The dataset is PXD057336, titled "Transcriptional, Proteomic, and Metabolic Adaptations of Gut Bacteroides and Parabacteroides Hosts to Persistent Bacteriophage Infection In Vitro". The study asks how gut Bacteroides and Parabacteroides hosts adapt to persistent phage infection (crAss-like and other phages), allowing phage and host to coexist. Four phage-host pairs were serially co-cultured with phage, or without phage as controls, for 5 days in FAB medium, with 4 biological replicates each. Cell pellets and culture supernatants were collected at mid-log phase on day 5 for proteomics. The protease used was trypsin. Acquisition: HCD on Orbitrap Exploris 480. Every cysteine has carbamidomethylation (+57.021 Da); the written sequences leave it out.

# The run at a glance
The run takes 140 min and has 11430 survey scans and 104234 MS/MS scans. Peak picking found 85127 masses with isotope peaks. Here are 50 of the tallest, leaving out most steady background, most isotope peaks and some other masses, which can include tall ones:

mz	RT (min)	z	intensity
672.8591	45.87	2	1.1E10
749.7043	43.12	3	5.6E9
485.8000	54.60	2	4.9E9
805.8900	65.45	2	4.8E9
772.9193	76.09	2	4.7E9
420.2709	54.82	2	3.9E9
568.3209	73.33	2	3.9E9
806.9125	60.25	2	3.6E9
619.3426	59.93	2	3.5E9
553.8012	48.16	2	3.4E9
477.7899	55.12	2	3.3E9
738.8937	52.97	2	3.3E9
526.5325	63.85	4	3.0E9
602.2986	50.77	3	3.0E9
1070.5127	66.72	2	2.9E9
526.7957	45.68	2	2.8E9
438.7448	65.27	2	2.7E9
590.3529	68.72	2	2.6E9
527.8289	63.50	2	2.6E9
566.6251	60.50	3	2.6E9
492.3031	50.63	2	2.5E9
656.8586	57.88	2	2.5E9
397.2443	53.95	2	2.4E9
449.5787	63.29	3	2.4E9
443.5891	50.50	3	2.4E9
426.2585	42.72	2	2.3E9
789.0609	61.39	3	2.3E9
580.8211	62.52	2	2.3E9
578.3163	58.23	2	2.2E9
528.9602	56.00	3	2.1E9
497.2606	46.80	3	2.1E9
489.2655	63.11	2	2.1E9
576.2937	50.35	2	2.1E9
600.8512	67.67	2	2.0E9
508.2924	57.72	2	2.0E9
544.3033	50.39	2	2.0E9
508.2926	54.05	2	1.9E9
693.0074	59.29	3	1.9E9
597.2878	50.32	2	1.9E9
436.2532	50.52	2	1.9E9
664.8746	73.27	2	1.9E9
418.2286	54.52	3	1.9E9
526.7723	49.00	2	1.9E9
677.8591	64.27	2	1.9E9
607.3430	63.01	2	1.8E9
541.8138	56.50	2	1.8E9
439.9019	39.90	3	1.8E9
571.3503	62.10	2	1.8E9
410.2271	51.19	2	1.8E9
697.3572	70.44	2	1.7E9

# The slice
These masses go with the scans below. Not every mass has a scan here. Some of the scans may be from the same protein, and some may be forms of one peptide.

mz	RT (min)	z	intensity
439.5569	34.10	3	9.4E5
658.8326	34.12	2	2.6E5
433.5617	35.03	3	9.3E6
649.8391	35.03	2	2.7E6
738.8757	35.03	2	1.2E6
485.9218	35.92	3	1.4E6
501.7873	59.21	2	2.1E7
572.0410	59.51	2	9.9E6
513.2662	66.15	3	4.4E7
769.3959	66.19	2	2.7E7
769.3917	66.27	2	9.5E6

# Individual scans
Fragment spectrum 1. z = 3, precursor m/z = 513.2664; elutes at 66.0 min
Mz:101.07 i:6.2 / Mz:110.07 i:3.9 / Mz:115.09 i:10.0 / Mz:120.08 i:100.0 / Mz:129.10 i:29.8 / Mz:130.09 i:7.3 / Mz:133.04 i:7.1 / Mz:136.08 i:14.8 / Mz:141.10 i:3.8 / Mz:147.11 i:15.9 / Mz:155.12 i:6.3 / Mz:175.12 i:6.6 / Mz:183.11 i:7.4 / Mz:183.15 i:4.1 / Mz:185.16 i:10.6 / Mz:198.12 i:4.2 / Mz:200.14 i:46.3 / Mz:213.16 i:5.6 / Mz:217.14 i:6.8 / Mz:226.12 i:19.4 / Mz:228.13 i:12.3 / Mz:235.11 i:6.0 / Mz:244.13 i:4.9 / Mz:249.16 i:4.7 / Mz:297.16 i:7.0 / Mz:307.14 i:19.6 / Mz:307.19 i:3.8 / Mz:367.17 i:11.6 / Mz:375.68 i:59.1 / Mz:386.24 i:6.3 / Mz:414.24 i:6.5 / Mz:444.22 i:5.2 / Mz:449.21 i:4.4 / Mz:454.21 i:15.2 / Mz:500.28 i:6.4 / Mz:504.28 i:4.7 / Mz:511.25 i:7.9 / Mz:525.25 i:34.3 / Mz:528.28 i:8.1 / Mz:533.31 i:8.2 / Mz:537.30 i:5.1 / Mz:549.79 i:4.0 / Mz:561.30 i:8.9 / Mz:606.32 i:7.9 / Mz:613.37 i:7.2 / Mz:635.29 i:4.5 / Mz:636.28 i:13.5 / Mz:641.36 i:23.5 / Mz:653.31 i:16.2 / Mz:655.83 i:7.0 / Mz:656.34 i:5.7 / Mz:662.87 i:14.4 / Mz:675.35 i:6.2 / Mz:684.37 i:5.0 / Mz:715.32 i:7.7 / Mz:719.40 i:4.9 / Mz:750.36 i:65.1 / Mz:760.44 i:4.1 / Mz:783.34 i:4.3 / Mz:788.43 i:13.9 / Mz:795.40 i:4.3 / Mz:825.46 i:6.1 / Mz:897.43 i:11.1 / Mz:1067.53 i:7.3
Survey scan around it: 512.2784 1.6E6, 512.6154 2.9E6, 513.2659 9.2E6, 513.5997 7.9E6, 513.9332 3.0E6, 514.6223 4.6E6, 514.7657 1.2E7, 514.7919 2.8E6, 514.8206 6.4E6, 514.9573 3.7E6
Labelled peaks: imm(Q) at 101.07, imm(F) at 120.08, y1-H2O at 129.10, y1-NH3 at 130.09, imm(C(cam)) at 133.04, y1 at 147.11, int. PQ-CO at 198.12, a2 at 200.14, int. PQ at 226.12, b2 at 228.13, int. DK at 244.13, int. PQA at 297.16, y2 at 307.14, y6-NH3++ at 367.17, y6++ at 375.68, int. IDKG at 414.24, int. FPQA at 444.22, y3 at 454.21, a5 at 500.28, b5-NH3 at 511.25, y4 at 525.25, b5 at 528.28, a6 at 613.37, y5-NH3 at 636.28, b6 at 641.36, y5 at 653.31, y11++ at 655.83, y6 at 750.36, a7 at 760.44, b7 at 788.43, y7 at 897.43, y9 at 1067.53
Assignment: NIDKGIFPQAFCK (confidence 99%)
Source protein: Phosphoribosylformylglycinamidine cyclo-ligase (DW712_10475, A0A414LB32, Bacteroides intestinalis)

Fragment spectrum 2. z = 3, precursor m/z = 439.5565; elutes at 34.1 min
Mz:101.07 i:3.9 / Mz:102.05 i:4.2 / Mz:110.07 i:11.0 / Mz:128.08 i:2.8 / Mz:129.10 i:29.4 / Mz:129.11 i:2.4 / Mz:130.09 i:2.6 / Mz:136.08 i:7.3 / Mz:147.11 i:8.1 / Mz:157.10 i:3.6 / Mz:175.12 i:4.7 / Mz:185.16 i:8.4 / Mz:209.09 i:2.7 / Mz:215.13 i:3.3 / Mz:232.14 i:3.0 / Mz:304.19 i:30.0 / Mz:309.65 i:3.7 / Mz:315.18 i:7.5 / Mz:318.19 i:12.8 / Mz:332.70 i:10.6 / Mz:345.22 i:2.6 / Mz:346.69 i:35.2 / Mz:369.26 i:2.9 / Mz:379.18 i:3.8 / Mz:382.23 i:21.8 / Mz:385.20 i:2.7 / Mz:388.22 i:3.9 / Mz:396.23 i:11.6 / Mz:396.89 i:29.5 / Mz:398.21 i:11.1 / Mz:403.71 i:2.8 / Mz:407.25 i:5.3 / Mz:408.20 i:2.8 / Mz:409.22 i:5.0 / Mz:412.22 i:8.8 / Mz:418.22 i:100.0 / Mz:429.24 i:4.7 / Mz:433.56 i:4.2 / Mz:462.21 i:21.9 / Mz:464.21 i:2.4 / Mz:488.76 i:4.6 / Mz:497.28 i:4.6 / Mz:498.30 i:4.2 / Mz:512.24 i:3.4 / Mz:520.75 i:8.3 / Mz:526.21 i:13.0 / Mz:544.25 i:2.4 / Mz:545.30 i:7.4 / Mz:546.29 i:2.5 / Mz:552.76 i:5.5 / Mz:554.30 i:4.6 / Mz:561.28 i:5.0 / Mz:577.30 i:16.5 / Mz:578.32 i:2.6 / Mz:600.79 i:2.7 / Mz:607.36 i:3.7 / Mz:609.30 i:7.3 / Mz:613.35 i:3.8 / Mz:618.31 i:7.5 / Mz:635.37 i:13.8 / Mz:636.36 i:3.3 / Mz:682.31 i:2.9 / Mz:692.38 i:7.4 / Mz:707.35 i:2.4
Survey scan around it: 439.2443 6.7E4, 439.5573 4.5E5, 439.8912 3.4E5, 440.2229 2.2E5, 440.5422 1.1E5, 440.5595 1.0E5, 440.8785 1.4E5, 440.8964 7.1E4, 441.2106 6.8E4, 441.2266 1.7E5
Labelled peaks: imm(E) at 102.05, imm(H) at 110.07, imm(R) at 129.11, y1 at 175.12, a2 at 185.16, y2 at 232.14, y3-CH4SO at 315.18, b5++ at 318.19, b6++ at 346.69, b3 at 369.26, y3 at 379.18, b7++ at 396.23, p-CH4SO+++ at 418.22, p-H2O+++ at 433.56, y4-CH4SO at 462.21, b4 at 498.30, y9-CH4SO++ at 520.75, y4 at 526.21, y9-NH3++ at 544.25, y9++ at 552.76, y5-CH4SO at 561.28, y10-CH4SO++ at 577.30, y10-NH3++ at 600.79, a5 at 607.36, y10++ at 609.30, y6-CH4SO at 618.31, b5 at 635.37, y6 at 682.31, b6 at 692.38
Assignment: VLREHGVM[+15.9949]M[+15.9949]GR (confidence 99%)
Source protein: Carbamoyl phosphate synthase small chain (carA, A0AAQ0LQL0, Bacteroides intestinalis)

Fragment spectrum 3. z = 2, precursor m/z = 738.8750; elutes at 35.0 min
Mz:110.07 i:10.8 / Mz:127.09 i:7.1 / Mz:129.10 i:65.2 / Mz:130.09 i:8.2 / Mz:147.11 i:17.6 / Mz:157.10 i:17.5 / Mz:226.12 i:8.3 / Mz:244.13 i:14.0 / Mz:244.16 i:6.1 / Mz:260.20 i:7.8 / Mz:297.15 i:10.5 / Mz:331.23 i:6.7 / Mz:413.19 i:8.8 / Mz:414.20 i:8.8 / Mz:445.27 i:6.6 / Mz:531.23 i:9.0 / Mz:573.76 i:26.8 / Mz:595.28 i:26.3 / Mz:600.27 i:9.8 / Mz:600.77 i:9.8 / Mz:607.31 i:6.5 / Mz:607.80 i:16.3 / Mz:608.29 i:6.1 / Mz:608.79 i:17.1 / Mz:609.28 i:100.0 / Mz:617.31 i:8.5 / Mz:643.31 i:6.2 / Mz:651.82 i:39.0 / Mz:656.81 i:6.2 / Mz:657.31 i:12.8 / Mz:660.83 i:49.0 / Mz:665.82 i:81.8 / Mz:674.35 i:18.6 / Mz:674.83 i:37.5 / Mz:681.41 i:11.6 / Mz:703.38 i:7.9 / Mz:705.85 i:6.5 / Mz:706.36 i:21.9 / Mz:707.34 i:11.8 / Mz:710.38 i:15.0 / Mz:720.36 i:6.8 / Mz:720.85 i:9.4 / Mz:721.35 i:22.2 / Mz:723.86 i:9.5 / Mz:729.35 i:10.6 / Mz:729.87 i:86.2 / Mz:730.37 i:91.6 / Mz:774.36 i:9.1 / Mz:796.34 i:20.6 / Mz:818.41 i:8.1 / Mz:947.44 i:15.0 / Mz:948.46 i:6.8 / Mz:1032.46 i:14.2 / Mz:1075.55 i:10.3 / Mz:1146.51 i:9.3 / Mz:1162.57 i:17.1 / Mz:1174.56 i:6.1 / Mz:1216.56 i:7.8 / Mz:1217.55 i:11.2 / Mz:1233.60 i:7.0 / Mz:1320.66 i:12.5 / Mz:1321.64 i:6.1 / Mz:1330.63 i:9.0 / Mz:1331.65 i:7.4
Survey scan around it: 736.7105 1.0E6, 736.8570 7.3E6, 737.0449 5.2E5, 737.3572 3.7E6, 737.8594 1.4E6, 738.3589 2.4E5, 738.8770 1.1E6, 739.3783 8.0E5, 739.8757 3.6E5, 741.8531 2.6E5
Labelled peaks: imm(H) at 110.07, a2 at 129.10, y1-NH3 at 130.09, y1 at 147.11, b2 at 157.10, b3-H2O at 226.12, b3 at 244.13, y2 at 260.20, b4-H2O at 297.15, y3 at 331.23, y4 at 445.27, b11++ at 573.76, b12-H2O++ at 600.27, b12-NH3++ at 600.77, y11-NH3++ at 608.79, b12++ at 609.28, y11++ at 617.31, y12-H2O++ at 651.82, b13-H2O++ at 656.81, b13-NH3++ at 657.31, y12++ at 660.83, b13++ at 665.82, y6 at 681.41, p-H2O++ at 729.87, p-NH3++ at 730.37, b8 at 796.34, y7 at 818.41, y8 at 947.44, b10 at 1032.46, y9 at 1075.55, b11 at 1146.51, y10 at 1162.57, b12 at 1217.55, y11 at 1233.60, y12 at 1320.66, b13 at 1330.63
Assignment: GVSASKEDVHNAIK with a sodium ion in place of a proton (+21.982 Da); the site is not settled (confidence 90%)
Source protein: Phosphoribosylformylglycinamidine cyclo-ligase (DW712_10475, A0A414LB32, Bacteroides intestinalis)

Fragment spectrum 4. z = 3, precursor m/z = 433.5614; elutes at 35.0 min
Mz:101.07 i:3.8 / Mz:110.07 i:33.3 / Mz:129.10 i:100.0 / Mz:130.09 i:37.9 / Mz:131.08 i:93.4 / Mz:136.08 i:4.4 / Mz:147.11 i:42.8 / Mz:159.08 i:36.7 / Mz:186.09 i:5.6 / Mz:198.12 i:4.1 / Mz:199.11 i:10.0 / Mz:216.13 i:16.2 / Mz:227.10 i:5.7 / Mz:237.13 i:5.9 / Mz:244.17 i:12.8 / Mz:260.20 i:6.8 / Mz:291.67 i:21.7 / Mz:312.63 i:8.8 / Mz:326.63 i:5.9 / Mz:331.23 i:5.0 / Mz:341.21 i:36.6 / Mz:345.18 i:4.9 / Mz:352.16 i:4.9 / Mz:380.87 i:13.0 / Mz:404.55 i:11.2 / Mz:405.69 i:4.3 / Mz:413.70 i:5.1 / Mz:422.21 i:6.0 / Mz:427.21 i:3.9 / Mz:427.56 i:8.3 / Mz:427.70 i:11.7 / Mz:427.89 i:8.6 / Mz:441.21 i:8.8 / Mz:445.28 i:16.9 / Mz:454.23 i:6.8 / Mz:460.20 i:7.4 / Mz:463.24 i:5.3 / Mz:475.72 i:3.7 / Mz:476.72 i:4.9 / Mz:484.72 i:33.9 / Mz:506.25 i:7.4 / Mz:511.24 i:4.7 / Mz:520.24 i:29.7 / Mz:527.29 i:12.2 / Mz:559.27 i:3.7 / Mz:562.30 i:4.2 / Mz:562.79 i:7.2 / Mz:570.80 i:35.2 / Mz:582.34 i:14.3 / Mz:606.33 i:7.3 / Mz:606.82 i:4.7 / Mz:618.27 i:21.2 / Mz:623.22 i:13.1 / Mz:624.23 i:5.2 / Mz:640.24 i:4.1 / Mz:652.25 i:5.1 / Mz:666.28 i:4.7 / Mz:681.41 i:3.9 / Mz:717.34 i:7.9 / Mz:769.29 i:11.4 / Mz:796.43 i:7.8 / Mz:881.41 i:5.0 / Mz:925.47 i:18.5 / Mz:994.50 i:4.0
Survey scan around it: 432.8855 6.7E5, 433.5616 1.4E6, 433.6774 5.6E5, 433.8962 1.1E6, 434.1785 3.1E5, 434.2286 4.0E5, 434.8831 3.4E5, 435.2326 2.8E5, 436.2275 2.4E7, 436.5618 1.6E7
Relative to scan 3, this peptide measures about 178.07 Da lighter. The two peak together, so the shorter may have broken off the longer in the ion source. The peaks in common include scan 3's y1, y2, y3, y4 and y6. Shifted by that mass, divided by the ion's charge: that scan's b8 to 618.27 (b6 here), b11++ to 484.72 (b9++ here), b12++ to 520.24 (b10++ here).
Labelled peaks: imm(H) at 110.07, y1-H2O at 129.10, y1-NH3 at 130.09, a2 at 131.08, y1 at 147.11, b2 at 159.08, int. NA at 186.09, int. SK-H2O at 198.12, int. SK at 216.13, int. VH at 237.13, y2 at 260.20, y5++ at 291.67, y3 at 331.23, y6++ at 341.21, int. SKE at 345.18, int. DVH at 352.16, y10+++ at 380.87, y11+++ at 404.55, int. VHNA at 422.21, p-H2O+++ at 427.56, b8++ at 427.70, p-H2O+++ isotope at 427.89, y4 at 445.28, y8-H2O++ at 454.23, int. SKED at 460.20, y8++ at 463.24, b9-H2O++ at 475.72, b9++ at 484.72, b10-H2O++ at 511.24, b10++ at 520.24, y9++ at 527.29, y10++ at 570.80, y5 at 582.34, y11++ at 606.33, b6 at 618.27, y6 at 681.41, b7 at 717.34, y7 at 796.43, y8 at 925.47
Assignment: SASKEDVHNAIK (confidence 99%)
Source protein: Phosphoribosylformylglycinamidine cyclo-ligase (DW712_10475, A0A414LB32, Bacteroides intestinalis)

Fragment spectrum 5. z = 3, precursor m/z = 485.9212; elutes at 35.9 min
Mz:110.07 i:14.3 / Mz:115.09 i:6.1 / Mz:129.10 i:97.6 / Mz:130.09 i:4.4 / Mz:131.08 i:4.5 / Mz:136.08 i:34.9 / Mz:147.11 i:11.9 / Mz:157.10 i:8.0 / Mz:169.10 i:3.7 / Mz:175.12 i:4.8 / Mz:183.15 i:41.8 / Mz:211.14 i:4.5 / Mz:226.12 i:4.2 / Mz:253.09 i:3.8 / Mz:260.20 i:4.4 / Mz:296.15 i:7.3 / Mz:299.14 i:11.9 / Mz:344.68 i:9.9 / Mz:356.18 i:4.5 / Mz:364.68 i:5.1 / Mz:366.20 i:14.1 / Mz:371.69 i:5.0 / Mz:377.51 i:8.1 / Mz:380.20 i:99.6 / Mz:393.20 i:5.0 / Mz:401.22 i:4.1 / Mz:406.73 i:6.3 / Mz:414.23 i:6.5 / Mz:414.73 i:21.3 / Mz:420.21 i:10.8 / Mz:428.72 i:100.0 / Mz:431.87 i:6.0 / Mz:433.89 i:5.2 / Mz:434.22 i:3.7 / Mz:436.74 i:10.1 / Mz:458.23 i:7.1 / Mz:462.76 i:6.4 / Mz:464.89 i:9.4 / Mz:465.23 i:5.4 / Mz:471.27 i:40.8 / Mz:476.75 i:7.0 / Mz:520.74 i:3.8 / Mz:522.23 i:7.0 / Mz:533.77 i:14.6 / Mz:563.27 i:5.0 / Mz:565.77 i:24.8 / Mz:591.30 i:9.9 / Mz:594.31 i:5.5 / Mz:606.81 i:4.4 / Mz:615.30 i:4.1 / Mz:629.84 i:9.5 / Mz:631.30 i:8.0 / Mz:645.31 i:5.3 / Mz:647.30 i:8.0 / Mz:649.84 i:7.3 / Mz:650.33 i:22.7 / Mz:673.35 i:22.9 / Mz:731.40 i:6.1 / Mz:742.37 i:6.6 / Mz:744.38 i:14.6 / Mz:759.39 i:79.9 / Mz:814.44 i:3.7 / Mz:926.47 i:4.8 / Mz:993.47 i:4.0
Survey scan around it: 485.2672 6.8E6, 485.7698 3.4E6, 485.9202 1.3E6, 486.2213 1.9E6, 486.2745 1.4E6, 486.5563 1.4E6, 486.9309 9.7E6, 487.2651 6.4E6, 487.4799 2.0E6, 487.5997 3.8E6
Against scan 3, the neutral mass is about 20.99 Da lighter. Shared peaks include that scan's b2, y1 and y2. Shifted by that mass, divided by the ion's charge: scan 3's y11++ to 606.81, y12++ to 650.33.
Labelled peaks: imm(H) at 110.07, a2 at 129.10, y1-NH3 at 130.09, y1 at 147.11, b2 at 157.10, b3-H2O at 226.12, y2 at 260.20, y11++ at 606.81, y12++ at 650.33, b10-NH3 at 993.47
Assignment: GVSASKEDVHN[+0.9840]AIK (confidence 60%)
Source protein: Phosphoribosylformylglycinamidine cyclo-ligase (DW712_10475, A0A414LB32, Bacteroides intestinalis), if the peptide is right

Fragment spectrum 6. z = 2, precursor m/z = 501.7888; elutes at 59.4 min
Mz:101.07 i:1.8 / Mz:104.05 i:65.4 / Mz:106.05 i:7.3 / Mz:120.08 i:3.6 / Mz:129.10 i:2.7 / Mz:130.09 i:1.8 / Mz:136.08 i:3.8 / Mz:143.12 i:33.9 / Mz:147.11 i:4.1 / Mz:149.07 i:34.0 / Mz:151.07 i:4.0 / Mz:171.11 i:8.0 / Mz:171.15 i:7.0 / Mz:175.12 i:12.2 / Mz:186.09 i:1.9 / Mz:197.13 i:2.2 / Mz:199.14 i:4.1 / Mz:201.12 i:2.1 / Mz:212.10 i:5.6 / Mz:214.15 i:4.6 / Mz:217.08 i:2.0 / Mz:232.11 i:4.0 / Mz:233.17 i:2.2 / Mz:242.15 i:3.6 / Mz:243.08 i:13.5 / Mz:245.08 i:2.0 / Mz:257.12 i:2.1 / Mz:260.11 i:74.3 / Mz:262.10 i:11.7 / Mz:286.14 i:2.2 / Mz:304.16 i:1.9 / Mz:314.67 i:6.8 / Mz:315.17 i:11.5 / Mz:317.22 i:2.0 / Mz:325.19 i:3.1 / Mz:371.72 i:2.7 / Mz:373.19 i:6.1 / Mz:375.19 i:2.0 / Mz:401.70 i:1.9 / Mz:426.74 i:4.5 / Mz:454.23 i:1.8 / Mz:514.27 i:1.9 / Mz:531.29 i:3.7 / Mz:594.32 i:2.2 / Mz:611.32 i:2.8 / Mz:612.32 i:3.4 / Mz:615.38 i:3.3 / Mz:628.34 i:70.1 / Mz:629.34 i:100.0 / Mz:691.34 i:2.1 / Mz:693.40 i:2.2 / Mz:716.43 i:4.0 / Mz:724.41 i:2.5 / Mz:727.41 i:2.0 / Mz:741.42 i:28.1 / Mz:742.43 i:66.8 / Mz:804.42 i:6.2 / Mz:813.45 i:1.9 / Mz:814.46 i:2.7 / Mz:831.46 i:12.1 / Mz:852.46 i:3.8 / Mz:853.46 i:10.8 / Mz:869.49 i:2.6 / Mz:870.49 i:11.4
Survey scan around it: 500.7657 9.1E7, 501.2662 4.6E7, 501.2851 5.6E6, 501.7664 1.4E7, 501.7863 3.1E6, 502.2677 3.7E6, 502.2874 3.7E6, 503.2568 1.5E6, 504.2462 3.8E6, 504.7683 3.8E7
Labelled peaks: y1-H2O at 129.10, y1-NH3 at 130.09, y1 at 147.11, a2 at 171.15, b2 at 199.14, y6 at 691.34, y7 at 804.42
Assignment: VVLLDCGVK (confidence 50%) or GIDTLANAVK isolated at M+1 (confidence 15%)
Source protein: Carbamoyl phosphate synthase small chain (carA, A0AAQ0LQL0, Bacteroides intestinalis), if the peptide is right
Likely also present: MQLPNIER, charge 2, m/z 500.76; its peaks: y1 at 175.12, b2 at 260.11, y2 at 304.16, b3 at 373.19, y4 at 531.29, y5 at 628.34, y6 at 741.42, y7 at 869.49

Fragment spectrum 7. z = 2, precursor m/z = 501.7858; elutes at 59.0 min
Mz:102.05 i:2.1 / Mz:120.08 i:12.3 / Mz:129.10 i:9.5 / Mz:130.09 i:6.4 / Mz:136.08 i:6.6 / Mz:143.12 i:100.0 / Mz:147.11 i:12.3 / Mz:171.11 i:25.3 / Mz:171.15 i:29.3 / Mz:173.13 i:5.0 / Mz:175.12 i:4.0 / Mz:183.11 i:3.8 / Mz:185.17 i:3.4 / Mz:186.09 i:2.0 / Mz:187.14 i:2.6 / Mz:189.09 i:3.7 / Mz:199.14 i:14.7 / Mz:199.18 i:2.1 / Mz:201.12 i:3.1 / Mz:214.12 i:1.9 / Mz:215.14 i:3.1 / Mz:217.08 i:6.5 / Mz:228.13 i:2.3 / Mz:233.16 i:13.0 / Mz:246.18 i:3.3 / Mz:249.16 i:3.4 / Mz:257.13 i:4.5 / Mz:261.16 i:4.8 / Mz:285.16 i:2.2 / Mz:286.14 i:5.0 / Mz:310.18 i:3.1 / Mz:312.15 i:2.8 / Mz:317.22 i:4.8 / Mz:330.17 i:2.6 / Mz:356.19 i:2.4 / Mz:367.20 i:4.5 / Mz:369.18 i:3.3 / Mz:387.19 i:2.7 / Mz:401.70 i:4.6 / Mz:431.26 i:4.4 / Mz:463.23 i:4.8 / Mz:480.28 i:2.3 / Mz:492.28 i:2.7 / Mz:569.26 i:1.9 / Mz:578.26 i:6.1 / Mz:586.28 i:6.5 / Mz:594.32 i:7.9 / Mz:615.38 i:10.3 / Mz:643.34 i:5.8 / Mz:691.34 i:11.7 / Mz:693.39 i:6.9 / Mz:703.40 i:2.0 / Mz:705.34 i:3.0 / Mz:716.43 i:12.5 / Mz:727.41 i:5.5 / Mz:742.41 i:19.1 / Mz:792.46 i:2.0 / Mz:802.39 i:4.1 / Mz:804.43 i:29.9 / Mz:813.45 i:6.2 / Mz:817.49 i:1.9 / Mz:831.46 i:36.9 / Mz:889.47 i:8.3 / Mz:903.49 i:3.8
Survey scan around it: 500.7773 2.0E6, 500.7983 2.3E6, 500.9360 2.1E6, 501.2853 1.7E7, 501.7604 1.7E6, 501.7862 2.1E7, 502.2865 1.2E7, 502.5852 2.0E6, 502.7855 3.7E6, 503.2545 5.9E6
Labelled peaks: y1-H2O at 129.10, y1-NH3 at 130.09, y1 at 147.11, a2 at 171.15, b2 at 199.14, y2 at 246.18, y4 at 463.23, y5 at 578.26, y6 at 691.34, y7 at 804.43, y8 at 903.49
Assignment: VVLLDCGVK (confidence 99%)
Source protein: Carbamoyl phosphate synthase small chain (carA, A0AAQ0LQL0, Bacteroides intestinalis)
Likely also present: GIDTLANAVK, charge 2, m/z 501.29; its peaks: b2 at 171.11, b3 at 286.14, y3 at 317.22, b4 at 387.19, y6 at 615.38, y7 at 716.43, y8 at 831.46

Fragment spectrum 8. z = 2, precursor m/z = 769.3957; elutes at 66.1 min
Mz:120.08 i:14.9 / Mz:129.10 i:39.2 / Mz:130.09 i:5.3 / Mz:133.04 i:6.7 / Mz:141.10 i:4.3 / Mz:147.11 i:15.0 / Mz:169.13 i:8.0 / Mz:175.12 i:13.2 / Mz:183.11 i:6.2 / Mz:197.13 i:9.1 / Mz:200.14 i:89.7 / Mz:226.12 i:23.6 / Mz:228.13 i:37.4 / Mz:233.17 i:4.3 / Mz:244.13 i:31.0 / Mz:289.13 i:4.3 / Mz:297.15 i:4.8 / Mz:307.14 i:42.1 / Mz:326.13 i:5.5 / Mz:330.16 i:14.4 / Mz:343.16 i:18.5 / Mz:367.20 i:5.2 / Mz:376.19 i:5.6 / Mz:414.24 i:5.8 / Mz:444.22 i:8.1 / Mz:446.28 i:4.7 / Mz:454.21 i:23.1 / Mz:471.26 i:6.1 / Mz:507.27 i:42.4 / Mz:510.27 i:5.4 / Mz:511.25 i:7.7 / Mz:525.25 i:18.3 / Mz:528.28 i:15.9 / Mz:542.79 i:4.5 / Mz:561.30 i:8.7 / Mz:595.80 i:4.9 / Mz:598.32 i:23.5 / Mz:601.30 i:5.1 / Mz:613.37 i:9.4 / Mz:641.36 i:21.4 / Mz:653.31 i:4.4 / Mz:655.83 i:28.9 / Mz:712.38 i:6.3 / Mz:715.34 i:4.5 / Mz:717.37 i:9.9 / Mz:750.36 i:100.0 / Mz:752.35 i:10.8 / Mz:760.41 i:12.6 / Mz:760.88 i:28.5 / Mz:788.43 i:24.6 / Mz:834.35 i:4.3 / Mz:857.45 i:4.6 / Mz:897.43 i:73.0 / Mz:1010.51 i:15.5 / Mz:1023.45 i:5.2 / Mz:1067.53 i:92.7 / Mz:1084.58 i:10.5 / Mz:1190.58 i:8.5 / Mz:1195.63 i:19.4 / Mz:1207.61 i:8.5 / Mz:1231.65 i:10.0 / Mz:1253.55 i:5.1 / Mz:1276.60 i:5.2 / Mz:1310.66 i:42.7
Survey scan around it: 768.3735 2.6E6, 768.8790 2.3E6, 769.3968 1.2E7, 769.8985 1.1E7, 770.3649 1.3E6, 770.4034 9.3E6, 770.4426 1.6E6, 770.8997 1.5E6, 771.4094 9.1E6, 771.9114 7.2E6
Same neutral mass as scan 1, at another charge and at about the same time. Shared peaks include that scan's y2, y3, y4, y5, y6, y7, y9 and y11++.
Labelled peaks: imm(F) at 120.08, y1-H2O at 129.10, y1-NH3 at 130.09, imm(C(cam)) at 133.04, y1 at 147.11, a2 at 200.14, int. PQ at 226.12, b2 at 228.13, int. DK at 244.13, y2-H2O at 289.13, int. PQA at 297.15, y2 at 307.14, b3-NH3 at 326.13, b3 at 343.16, int. IDKG at 414.24, int. FPQA at 444.22, int. KGIF at 446.28, y3 at 454.21, b4 at 471.26, b5-H2O at 510.27, b5-NH3 at 511.25, y4 at 525.25, b5 at 528.28, b10++ at 542.79, y10++ at 598.32, a6 at 613.37, b6 at 641.36, y5 at 653.31, y11++ at 655.83, y12++ at 712.38, y6 at 750.36, p-NH3++ at 760.88, b7 at 788.43, y7 at 897.43, y8 at 1010.51, y9 at 1067.53, b10 at 1084.58, y10 at 1195.63, b11 at 1231.65, y11 at 1310.66
Assignment: NIDKGIFPQAFCK (confidence 99%)
Source protein: Phosphoribosylformylglycinamidine cyclo-ligase (DW712_10475, A0A414LB32, Bacteroides intestinalis)

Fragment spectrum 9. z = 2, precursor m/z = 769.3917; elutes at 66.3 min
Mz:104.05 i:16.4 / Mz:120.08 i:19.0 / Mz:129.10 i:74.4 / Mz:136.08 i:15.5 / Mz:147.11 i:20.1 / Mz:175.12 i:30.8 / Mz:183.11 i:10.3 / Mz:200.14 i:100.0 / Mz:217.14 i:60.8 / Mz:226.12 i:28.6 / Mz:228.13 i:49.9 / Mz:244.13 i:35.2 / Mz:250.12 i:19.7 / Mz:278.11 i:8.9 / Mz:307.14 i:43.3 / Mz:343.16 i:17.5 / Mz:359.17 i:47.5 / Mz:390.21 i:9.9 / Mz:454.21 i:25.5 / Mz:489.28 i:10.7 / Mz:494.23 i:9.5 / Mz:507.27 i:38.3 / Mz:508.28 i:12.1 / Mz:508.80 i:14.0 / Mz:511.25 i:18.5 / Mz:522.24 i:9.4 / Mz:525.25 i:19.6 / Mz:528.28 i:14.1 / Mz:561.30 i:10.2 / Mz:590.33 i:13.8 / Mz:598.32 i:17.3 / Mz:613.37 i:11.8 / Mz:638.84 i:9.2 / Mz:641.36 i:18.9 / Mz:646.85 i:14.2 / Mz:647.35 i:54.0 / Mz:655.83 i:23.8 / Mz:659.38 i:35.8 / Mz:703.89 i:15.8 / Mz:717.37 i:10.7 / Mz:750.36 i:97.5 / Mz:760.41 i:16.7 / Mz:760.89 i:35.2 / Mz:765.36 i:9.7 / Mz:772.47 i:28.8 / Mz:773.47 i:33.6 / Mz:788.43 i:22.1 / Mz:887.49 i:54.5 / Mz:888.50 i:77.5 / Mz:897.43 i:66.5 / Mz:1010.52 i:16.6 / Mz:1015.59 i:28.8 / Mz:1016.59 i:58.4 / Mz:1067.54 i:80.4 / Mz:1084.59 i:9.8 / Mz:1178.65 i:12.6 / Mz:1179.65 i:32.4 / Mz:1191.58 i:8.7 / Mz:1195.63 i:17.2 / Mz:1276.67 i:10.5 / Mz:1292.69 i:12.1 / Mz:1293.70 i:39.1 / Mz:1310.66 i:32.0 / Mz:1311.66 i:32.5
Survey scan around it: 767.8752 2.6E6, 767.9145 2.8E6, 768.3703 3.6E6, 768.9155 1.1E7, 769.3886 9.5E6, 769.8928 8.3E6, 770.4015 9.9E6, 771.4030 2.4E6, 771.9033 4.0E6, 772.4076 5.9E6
Same precursor as scan 8 and at about the same time. The peaks in common include that scan's y6, y7, y8, y9, y10, y10++, y11 and y11++.
Labelled peaks: imm(F) at 120.08, y1-H2O at 129.10, y1 at 147.11, a2 at 200.14, int. PQ at 226.12, b2 at 228.13, int. DK at 244.13, y2 at 307.14, b3 at 343.16, y3 at 454.21, b9++ at 507.27, b5-NH3 at 511.25, y4 at 525.25, b5 at 528.28, y10++ at 598.32, a6 at 613.37, b6 at 641.36, y11++ at 655.83, y6 at 750.36, b7 at 788.43, y7 at 897.43, y8 at 1010.52, y9 at 1067.54, y10 at 1195.63, y11 at 1310.66, y11 isotope at 1311.66
Assignment: NIDKGIFPQAFCK (confidence 99%)
Source protein: Phosphoribosylformylglycinamidine cyclo-ligase (DW712_10475, A0A414LB32, Bacteroides intestinalis)
Likely also present: MINYKDLGLVNTR, charge 2, m/z 768.91; its peaks: y1 at 175.12, b3 at 359.17, y3 at 390.21, y4 at 489.28, b4 at 522.24, y6 at 659.38, b6 at 765.36, y7 at 772.47, y8 at 887.49, y9 at 1015.59, y10 at 1178.65, y11 at 1292.69

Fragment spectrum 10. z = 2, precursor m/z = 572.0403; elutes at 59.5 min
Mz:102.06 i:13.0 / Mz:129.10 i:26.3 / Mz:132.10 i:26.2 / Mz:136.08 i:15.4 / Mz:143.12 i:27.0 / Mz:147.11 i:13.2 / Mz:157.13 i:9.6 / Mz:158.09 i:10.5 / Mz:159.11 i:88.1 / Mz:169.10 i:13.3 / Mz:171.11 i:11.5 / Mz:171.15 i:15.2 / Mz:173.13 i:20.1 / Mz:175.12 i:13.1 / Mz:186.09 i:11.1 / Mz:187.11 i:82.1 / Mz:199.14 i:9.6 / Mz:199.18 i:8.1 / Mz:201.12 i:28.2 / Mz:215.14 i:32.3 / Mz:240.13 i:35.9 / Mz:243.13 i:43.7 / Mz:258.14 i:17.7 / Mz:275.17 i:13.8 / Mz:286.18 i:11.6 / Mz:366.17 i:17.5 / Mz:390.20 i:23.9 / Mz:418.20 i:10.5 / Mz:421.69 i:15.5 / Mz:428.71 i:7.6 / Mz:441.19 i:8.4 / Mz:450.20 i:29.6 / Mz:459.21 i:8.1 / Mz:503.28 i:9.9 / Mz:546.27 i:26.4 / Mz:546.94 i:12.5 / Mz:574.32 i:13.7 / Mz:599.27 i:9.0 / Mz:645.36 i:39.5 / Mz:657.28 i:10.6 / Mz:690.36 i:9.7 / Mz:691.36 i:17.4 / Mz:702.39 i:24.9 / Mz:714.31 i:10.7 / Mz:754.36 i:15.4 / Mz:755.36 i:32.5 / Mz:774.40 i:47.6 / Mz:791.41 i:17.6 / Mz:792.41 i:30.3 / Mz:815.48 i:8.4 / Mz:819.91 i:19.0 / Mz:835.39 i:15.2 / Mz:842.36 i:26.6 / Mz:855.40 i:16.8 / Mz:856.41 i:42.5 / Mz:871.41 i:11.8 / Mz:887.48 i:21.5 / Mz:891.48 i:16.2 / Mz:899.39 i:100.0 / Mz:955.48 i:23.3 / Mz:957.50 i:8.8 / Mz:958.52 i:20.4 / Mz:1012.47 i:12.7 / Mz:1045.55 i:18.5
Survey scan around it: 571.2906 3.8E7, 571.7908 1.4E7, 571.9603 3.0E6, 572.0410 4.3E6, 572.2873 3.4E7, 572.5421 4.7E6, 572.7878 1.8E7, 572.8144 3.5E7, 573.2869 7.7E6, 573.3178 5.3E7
Labelled peaks: nothing assigned
Assignment: no reliable match
Part of the spectrum fits: VAHAMM[+15.9949]GQGII, charge 2, m/z 572.29; its peaks: y1 at 132.10, b2 at 171.11, b6 at 657.28, b7 at 714.31, b8 at 842.36, b9 at 899.39, b10 at 1012.47

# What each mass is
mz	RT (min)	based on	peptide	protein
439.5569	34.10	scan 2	VLREHGVM[+15.9949]M[+15.9949]GR	carA
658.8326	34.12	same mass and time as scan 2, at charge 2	VLREHGVM[+15.9949]M[+15.9949]GR	carA
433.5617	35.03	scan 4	SASKEDVHNAIK	Phosphoribosylformylglycinamidine cyclo-ligase (A0A414LB32)
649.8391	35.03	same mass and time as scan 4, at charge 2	SASKEDVHNAIK	Phosphoribosylformylglycinamidine cyclo-ligase (A0A414LB32)
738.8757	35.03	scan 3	GVSASKEDVHNAIK, carrying a sodium ion in place of a proton (+21.982 Da) at an undetermined site	Phosphoribosylformylglycinamidine cyclo-ligase (A0A414LB32)
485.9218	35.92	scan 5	GVSASKEDVHN[+0.9840]AIK (uncertain)	Phosphoribosylformylglycinamidine cyclo-ligase (A0A414LB32), if the peptide is right
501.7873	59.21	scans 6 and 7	VVLLDCGVK	carA
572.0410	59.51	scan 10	not assigned	-
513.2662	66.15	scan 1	NIDKGIFPQAFCK	Phosphoribosylformylglycinamidine cyclo-ligase (A0A414LB32)
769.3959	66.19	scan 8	NIDKGIFPQAFCK	Phosphoribosylformylglycinamidine cyclo-ligase (A0A414LB32)
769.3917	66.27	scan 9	NIDKGIFPQAFCK	Phosphoribosylformylglycinamidine cyclo-ligase (A0A414LB32)

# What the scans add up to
- Scans 1, 3, 4, 8 and 9: 3 peptides of Phosphoribosylformylglycinamidine cyclo-ligase (DW712_10475, A0A414LB32, Bacteroides intestinalis). These scans cover residues 10-36 of its 389 residues. Scan 5 may belong here too.
- Scans 2 and 7: 2 peptides of Carbamoyl phosphate synthase small chain (carA, A0AAQ0LQL0, Bacteroides intestinalis). These scans cover residues 129-139 and 208-216 of its 386 residues. Scan 6 may belong here too.